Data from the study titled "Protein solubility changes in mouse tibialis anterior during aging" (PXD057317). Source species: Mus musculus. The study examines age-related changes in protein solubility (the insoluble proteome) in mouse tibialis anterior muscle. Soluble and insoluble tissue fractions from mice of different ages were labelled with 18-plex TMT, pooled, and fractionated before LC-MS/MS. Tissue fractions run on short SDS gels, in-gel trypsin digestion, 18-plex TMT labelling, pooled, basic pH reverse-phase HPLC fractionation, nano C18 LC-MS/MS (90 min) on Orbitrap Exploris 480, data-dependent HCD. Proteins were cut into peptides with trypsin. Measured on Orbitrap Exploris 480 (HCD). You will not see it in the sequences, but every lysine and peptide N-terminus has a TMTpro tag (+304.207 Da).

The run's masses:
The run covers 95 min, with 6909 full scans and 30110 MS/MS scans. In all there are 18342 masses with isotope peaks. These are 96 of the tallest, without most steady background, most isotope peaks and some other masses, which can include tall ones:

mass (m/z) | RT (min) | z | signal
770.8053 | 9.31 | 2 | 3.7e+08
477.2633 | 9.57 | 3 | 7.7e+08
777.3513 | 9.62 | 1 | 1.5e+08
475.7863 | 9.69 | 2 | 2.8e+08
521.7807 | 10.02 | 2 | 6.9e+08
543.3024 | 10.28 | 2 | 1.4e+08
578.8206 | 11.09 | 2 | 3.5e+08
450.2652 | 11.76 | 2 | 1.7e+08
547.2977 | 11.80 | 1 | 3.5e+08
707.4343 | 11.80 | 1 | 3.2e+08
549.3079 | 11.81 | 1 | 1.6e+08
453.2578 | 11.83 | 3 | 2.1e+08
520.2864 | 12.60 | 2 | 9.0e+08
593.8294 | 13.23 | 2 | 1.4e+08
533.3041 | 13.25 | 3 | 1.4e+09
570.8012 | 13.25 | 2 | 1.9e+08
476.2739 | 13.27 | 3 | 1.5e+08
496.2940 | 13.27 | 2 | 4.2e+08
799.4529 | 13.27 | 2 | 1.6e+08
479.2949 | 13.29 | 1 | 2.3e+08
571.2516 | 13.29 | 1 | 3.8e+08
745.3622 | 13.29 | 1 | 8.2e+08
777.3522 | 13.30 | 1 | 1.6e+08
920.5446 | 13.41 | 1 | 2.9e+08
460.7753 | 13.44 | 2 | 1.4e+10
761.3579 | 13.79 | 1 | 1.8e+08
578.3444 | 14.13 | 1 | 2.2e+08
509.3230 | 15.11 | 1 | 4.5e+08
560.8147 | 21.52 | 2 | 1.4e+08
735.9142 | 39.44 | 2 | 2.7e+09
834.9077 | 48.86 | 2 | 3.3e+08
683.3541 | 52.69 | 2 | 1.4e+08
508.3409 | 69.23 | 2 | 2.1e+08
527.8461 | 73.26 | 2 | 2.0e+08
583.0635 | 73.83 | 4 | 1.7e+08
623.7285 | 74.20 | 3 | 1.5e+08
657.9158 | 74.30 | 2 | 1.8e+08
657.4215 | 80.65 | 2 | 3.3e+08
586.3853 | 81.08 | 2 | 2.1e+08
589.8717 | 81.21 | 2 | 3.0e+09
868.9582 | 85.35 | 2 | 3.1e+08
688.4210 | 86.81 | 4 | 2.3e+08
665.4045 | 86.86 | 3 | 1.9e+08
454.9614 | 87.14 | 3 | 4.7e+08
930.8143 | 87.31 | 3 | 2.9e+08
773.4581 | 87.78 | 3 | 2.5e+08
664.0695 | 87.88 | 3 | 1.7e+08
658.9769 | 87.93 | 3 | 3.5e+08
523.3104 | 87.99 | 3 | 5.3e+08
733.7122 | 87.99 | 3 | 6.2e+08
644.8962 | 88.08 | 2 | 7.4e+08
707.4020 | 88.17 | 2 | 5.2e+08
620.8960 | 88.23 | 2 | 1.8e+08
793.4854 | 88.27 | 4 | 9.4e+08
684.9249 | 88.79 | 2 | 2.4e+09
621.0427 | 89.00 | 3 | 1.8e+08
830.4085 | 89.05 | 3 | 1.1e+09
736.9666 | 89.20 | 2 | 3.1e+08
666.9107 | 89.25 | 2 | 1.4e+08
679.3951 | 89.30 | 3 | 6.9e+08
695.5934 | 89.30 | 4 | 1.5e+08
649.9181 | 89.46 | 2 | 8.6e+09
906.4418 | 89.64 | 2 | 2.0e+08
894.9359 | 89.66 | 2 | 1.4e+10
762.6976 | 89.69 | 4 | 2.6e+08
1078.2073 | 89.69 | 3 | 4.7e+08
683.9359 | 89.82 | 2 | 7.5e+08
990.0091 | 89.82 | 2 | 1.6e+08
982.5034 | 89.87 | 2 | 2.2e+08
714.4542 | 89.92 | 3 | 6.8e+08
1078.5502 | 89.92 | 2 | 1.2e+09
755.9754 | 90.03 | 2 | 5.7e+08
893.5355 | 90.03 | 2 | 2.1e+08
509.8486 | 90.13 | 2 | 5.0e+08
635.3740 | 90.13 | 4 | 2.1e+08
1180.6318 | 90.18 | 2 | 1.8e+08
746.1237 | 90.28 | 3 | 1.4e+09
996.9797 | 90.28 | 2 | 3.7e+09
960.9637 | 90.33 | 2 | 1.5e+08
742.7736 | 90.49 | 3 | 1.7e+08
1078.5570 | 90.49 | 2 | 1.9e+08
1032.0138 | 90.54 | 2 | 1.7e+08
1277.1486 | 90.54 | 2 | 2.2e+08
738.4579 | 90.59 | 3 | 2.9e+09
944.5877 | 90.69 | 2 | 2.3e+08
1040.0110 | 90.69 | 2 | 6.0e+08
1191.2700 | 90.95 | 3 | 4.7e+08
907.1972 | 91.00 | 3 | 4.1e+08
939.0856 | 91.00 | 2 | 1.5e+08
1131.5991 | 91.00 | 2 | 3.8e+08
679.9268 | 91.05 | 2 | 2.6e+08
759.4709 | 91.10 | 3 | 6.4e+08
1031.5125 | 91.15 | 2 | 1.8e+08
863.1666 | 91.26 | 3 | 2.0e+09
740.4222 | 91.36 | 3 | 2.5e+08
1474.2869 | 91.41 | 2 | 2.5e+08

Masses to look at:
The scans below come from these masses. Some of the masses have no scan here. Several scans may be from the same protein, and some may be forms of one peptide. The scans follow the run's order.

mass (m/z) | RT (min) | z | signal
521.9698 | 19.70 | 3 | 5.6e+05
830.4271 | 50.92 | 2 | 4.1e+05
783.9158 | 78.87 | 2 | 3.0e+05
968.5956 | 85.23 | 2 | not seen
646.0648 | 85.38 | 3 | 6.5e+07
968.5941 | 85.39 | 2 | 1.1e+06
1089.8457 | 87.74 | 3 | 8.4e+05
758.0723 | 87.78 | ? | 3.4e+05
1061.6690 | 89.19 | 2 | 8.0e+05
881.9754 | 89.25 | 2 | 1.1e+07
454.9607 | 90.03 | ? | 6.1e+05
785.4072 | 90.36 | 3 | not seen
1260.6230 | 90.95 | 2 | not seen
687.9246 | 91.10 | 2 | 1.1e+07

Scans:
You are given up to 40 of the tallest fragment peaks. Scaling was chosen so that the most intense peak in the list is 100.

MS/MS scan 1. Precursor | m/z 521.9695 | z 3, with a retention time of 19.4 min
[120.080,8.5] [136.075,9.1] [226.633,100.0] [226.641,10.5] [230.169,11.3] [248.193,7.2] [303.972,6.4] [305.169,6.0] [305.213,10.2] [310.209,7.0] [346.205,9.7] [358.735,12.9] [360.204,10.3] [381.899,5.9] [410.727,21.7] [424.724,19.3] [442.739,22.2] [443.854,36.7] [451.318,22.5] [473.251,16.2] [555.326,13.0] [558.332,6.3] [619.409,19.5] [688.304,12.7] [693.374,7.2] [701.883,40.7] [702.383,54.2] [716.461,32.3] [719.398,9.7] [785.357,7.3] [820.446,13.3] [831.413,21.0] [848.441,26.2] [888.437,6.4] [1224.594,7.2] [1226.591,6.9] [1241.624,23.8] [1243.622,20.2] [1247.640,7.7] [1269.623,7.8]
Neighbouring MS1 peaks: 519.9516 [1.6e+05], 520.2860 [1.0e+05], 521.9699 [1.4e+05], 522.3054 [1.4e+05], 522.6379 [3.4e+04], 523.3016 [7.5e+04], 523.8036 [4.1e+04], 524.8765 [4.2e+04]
Annotated peaks:
y1 +K: 451.32
y3 +PA: 619.41
y3++: 310.21
y4 +P: 716.46
y4++: 358.74
b3 +REE: 719.40
b3++: 360.20
b4 +E: 848.44
b4++: 424.72
b5++ +P: 473.25
b4-NH3: 831.41
a4: 820.45
tag ion: 305.21
Leading candidate: REEEPPAK, probability 99%
From: Titin (Ttn, A2ASS6)

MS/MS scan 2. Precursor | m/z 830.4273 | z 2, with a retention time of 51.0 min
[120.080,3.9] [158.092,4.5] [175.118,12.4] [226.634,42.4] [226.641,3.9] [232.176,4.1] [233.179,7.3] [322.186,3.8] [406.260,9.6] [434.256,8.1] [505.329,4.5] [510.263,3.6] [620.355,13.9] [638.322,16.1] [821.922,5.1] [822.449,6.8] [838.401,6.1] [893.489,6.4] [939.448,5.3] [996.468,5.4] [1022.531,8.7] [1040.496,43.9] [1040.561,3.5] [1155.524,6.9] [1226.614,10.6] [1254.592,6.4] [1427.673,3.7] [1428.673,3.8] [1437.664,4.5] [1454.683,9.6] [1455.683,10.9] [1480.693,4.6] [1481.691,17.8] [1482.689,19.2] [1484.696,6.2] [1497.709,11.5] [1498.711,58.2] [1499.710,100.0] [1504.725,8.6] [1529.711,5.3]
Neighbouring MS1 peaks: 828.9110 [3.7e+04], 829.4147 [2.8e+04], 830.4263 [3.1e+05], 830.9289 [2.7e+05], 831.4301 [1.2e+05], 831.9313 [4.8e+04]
Annotated peaks:
y1 +R: 175.12
y2 +F: 322.19
y4 +TS: 510.26
y5 +Q: 638.32
y7 +AE: 838.40
y8 +T: 939.45
y9 +T: 1040.50
y10 +D: 1155.52
y11 +V: 1254.59
b1 +T: 406.26
b2 +V: 505.33
b3 +D: 620.36
b5 +TT: 822.45
b6 +A: 893.49
b7 +E: 1022.53
y1-NH3: 158.09
imm(F): 120.08
Leading candidate: TVDTTAEQTSFR, probability 99%
From: Titin (Ttn, A2ASS6)

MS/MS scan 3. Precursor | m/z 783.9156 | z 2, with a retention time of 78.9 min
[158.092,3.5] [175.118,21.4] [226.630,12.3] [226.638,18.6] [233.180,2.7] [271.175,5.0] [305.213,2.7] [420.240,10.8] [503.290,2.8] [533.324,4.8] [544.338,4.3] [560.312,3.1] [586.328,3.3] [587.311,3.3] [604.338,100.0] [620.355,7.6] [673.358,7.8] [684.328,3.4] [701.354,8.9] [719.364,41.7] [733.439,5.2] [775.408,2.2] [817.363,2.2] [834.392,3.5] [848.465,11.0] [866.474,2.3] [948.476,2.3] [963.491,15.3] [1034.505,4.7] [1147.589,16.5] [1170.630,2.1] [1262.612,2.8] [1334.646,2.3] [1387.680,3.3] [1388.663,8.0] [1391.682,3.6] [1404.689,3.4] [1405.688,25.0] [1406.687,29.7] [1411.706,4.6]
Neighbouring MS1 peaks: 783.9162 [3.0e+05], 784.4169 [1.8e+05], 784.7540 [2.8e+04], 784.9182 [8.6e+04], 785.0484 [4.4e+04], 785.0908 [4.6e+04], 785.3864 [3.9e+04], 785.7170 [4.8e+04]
Annotated peaks:
y1 +R: 175.12
y4 +SQI: 503.29
y5 +T: 604.34
y6 +D: 719.36
y7 +D: 834.39
y9 +SI: 1034.51
y10 +L: 1147.59
b1 +D: 420.24
b2 +L: 533.32
b3 +S: 620.36
b4 +I: 733.44
b5 +D: 848.47
b6 +D: 963.49
y1-NH3: 158.09
y2-NH3: 271.18
y5-H2O: 586.33
y5-NH3: 587.31
y6-H2O: 701.35
y7-NH3: 817.36
b9-NH3: 1262.61
parent-NH3++: 775.41
tag ion: 305.21
Leading candidate: DLSIDDTSQIR, probability 99%
From: Titin (Ttn, A2ASS6)

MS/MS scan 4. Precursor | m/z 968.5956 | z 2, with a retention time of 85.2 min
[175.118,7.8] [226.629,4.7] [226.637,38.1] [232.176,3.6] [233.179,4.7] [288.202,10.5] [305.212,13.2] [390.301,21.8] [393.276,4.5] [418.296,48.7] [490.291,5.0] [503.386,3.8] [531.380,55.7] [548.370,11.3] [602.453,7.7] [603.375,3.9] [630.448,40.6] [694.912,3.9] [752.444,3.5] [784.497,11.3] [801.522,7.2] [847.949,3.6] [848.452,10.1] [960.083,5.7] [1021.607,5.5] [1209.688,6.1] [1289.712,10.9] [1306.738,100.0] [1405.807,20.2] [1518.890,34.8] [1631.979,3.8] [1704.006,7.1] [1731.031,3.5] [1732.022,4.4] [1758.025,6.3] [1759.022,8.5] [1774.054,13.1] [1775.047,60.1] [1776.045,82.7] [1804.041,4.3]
Annotated peaks:
y2 +PK: 548.37
y4 +PR: 801.52
y6 +GY: 1021.61
y8 +ST: 1209.69
y9 +P: 1306.74
y10 +V: 1405.81
y11 +L: 1518.89
b1 +I: 418.30
b2 +L: 531.38
b3 +V: 630.45
b10++: 694.91
y4-NH3: 784.50
y9-NH3: 1289.71
a1: 390.30
a2: 503.39
a3: 602.45
parent-NH3++: 960.08
tag ion: 305.21
Leading candidate: ILVPSTGYPRPK, probability 99%
From: Titin (Ttn, A2ASS6)

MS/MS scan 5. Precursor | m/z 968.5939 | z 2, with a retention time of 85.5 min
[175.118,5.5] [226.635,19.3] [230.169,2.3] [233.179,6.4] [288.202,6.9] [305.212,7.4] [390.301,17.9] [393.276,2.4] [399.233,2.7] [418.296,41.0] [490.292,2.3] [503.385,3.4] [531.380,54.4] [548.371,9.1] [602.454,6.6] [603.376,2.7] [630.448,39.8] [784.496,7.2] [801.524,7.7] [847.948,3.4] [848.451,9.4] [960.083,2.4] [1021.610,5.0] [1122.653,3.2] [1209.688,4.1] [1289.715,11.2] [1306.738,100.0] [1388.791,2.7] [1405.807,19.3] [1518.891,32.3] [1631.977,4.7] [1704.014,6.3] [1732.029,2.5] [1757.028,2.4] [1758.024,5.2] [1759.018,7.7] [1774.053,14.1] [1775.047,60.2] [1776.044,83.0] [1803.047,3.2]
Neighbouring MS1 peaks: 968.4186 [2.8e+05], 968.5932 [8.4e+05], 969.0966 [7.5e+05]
Same precursor as scan 4 and at about the same time. Recurring here: scan 4's b3, y2, y4, y6, y8, y9, y10 and y11.
Annotated peaks:
y2 +PK: 548.37
y4 +PR: 801.52
y6 +GY: 1021.61
y7 +T: 1122.65
y8 +S: 1209.69
y9 +P: 1306.74
y10 +V: 1405.81
y11 +L: 1518.89
b1 +I: 418.30
b2 +L: 531.38
b3 +V: 630.45
y4-NH3: 784.50
y9-NH3: 1289.72
a1: 390.30
a2: 503.39
a3: 602.45
parent-NH3++: 960.08
tag ion: 305.21
Leading candidate: ILVPSTGYPRPK, probability 99%
From: Titin (Ttn, A2ASS6)

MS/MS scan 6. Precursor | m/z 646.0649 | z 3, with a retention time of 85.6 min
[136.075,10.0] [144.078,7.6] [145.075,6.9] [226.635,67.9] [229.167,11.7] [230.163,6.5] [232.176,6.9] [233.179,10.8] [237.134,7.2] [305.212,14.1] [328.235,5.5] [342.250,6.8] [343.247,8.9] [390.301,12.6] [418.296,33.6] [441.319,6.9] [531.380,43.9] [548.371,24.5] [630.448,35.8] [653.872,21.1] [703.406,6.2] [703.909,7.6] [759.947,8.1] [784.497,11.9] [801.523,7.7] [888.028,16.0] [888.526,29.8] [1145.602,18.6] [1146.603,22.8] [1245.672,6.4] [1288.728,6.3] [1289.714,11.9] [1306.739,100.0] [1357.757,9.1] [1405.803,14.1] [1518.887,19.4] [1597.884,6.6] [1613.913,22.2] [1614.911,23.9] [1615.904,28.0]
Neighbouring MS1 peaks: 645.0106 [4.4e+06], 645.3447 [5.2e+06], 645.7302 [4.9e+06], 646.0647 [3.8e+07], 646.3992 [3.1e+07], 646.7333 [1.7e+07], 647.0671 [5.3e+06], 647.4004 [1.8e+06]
The same neutral mass as scan 5, at another charge and at about the same time. The peaks in common include that scan's b1, b2, b3, y2, y4, y9, y10 and y11.
Annotated peaks:
y2 +PK: 548.37
y4 +PR: 801.52
y9: 1306.74
y9++: 653.87
y10 +V: 1405.80
y10++: 703.41
y11 +L: 1518.89
y11++: 759.95
b1 +I: 418.30
b2 +L: 531.38
b3 +V: 630.45
y4-NH3: 784.50
y9-H2O: 1288.73
y9-NH3: 1289.71
a1: 390.30
imm(Y): 136.08
tag ion: 305.21
y10++ 13C: 703.91
Leading candidate: ILVPSTGYPRPK, probability 90%
From: Titin (Ttn, A2ASS6)

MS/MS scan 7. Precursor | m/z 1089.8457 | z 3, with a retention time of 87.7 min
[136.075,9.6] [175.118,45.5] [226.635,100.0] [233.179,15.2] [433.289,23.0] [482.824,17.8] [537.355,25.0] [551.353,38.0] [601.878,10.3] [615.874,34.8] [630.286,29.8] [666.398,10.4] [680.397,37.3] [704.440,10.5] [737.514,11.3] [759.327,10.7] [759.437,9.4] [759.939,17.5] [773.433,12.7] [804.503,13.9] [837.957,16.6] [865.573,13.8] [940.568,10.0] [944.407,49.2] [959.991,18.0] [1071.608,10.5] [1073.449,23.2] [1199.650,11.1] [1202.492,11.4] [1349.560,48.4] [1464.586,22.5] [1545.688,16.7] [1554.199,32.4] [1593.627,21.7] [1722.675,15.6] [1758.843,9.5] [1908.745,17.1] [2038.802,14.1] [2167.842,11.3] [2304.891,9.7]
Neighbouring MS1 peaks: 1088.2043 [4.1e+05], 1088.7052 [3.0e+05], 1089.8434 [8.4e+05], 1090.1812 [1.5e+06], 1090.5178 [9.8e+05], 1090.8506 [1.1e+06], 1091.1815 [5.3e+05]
Annotated peaks:
y1 +R: 175.12
y4 +YYE: 630.29
y5 +E: 759.33
y7 +GQ: 944.41
y8 +E: 1073.45
y9 +E: 1202.49
y10 +F: 1349.56
y11 +D: 1464.59
y12 +E: 1593.63
y13 +E: 1722.68
y14 +W: 1908.75
b1 +K: 737.51
b2 +Q: 865.57
b2++: 433.29
b3++ +V: 482.82
b4++ +H: 551.35
b5++ +E: 615.87
b6++ +E: 680.40
b7++ +W: 773.43
b8++ +E: 837.96
b10++ +ED: 959.99
imm(Y): 136.08
Leading candidate: KQVHEEWEEDFEEGQEYYER, probability 99%
From: Titin (Ttn, A2ASS6)

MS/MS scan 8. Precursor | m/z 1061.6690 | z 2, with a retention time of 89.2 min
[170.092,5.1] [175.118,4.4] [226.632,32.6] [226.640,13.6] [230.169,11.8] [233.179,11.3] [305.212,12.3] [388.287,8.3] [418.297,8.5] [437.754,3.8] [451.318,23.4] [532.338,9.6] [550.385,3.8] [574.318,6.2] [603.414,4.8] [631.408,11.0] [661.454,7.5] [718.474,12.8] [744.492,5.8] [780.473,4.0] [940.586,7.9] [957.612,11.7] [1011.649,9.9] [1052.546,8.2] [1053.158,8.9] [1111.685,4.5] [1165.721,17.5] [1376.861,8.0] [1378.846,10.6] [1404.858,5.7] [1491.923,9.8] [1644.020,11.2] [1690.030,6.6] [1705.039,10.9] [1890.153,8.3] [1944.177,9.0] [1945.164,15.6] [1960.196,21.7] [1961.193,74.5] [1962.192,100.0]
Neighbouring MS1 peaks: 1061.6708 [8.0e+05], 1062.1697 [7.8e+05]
Annotated peaks:
y1 +K: 451.32
y3 +PI: 661.45
y4 +G: 718.47
y7 +PPV: 1011.65
y9 +PG: 1165.72
y11 +GR: 1378.85
y12 +L: 1491.92
y14 +NV: 1705.04
b1 +L: 418.30
b2 +N: 532.34
b3 +V: 631.41
b4 +L: 744.49
b6 +GR: 957.61
b8 +PG: 1111.69
b11 +PPV: 1404.86
b6-NH3: 940.59
a3: 603.41
a11: 1376.86
parent-NH3++: 1053.16
tag ion: 305.21
Leading candidate: LNVLGRPGPPVGPIK, probability 99%
From: Titin (Ttn, A2ASS6)

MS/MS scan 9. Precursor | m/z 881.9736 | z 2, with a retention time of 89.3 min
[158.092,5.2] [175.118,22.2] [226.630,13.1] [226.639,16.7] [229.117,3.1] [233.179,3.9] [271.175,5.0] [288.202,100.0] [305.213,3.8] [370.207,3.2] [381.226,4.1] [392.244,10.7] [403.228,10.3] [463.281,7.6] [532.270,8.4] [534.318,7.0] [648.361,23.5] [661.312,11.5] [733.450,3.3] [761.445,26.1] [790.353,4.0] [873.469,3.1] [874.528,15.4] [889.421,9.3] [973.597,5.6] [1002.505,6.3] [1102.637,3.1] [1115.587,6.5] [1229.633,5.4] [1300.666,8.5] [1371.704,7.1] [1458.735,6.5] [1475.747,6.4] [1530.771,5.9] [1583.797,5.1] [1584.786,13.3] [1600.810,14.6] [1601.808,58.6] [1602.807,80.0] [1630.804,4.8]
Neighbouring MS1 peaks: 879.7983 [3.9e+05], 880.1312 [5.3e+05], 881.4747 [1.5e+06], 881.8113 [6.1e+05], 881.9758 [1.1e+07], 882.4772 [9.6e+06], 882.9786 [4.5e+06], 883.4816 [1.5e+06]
Annotated peaks:
y1 +R: 175.12
y2 +L: 288.20
y3 +D: 403.23
y4 +E: 532.27
y5 +E: 661.31
y6 +E: 790.35
y7 +V: 889.42
y8 +I: 1002.51
y9 +L: 1115.59
y10 +N: 1229.63
y11 +A: 1300.67
y12 +A: 1371.70
b1 +S: 392.24
b2 +A: 463.28
b3 +A: 534.32
b4 +N: 648.36
b5 +L: 761.45
b6 +I: 874.53
b7 +V: 973.60
b8 +E: 1102.64
b11 +EED: 1475.75
y1-NH3: 158.09
y2-NH3: 271.18
a5: 733.45
parent-NH3++: 873.47
int. VE: 229.12
int. AANL: 370.21
tag ion: 305.21
Leading candidate: SAANLIVEEEDLR, probability 99%
From: Titin (Ttn, A2ASS6)

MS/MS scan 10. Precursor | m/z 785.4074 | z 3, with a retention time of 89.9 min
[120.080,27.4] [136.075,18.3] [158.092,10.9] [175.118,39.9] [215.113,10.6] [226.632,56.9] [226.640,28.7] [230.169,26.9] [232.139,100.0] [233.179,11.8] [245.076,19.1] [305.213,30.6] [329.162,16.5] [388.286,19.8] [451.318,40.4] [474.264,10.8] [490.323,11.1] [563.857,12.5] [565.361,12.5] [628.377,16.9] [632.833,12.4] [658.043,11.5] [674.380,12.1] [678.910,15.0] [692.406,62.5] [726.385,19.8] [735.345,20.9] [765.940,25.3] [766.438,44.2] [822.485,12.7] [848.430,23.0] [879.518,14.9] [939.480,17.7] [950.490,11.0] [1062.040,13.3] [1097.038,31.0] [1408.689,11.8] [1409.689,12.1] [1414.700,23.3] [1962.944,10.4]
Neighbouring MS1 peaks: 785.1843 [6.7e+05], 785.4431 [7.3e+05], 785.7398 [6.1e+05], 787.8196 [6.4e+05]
Annotated peaks:
y1 +R: 175.12
y2 +G: 232.14
y6: 674.38
y8 +FE: 950.49
y11++ +TGR: 632.83
y16++: 939.48
b4: 735.35
b5 +I: 848.43
b16++: 1062.04
y1-NH3: 158.09
y2-NH3: 215.11
imm(F): 120.08
tag ion: 305.21
Leading candidate: GDEEIIETGRFEILTDGR, probability 90%
From: Titin (Ttn, A2ASS6)

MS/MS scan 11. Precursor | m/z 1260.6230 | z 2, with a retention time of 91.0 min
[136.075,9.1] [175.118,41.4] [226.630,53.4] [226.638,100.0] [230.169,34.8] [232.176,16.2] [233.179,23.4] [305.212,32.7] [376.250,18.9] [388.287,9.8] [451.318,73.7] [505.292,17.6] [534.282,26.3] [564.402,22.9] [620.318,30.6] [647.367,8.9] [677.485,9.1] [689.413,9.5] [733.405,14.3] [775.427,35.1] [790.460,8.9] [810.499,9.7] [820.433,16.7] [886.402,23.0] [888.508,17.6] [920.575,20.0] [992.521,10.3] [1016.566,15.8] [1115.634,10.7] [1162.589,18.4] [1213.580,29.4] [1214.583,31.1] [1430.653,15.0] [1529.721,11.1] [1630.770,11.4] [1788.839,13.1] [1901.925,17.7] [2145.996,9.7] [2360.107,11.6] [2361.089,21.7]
Annotated peaks:
y1 +R: 175.12
y7: 886.40
y10 +VVE: 1213.58
b1 +A: 376.25
b2 +E: 505.29
b3 +D: 620.32
b4 +L: 733.41
b5 +S: 820.43
b7 +AT: 992.52
imm(Y): 136.08
tag ion: 305.21
y10 13C: 1214.58
Leading candidate: AEDLSATVTDVVEGQEYSFR, probability 90%
From: Titin (Ttn, A2ASS6)

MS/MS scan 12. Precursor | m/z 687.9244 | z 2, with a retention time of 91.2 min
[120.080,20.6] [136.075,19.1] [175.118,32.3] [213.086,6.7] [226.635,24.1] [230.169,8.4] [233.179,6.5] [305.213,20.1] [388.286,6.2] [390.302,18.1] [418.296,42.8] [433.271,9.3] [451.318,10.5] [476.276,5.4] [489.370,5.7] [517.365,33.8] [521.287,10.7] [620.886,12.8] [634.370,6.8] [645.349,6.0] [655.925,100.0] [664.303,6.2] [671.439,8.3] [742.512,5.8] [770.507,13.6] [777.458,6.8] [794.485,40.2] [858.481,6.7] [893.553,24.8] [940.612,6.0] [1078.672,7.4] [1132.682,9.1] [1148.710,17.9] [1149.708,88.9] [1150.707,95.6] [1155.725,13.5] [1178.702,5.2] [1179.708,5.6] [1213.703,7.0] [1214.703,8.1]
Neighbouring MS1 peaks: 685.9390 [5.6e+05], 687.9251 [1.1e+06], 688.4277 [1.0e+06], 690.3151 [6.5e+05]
Annotated peaks:
y1 +R: 175.12
y8: 858.48
b1 +I: 418.30
b2 +V: 517.37
b4 +PG: 671.44
b5 +V: 770.51
b7 +IG: 940.61
y8-CH4SO: 794.49
y9-CH4SO: 893.55
a1: 390.30
a2: 489.37
a5: 742.51
parent-CH4SO++: 655.93
tag ion: 305.21
Leading candidate: IVPGVIGLM(+15.99)R, probability 99%
From: Titin (Ttn, A2ASS6)

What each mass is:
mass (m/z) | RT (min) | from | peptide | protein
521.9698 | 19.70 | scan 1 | REEEPPAK | Ttn
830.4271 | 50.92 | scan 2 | TVDTTAEQTSFR | Ttn
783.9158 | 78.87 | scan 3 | DLSIDDTSQIR | Ttn
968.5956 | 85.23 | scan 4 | ILVPSTGYPRPK | Ttn
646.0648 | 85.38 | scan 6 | ILVPSTGYPRPK | Ttn
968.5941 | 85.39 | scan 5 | ILVPSTGYPRPK | Ttn
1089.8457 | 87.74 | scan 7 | KQVHEEWEEDFEEGQEYYER | Ttn
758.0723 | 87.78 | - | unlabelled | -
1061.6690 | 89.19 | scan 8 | LNVLGRPGPPVGPIK | Ttn
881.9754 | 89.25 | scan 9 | SAANLIVEEEDLR | Ttn
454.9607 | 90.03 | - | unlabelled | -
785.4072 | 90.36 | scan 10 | GDEEIIETGRFEILTDGR | Ttn
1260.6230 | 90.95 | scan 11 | AEDLSATVTDVVEGQEYSFR | Ttn
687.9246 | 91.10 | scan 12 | IVPGVIGLM(+15.99)R | Ttn

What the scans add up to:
- Scans 1, 2, 3, 4, 5, 6, 7, 8, 9, 10, 11 and 12: 10 peptides of Titin (Ttn, A2ASS6). These scans cover residues 9997-10016, 10557-10564, 13047-13056, 13778-13788, 14287-14304, 14512-14524, 14833-14844, 15034-15053, 15203-15214 and 18000-18014 of its 35213 residues.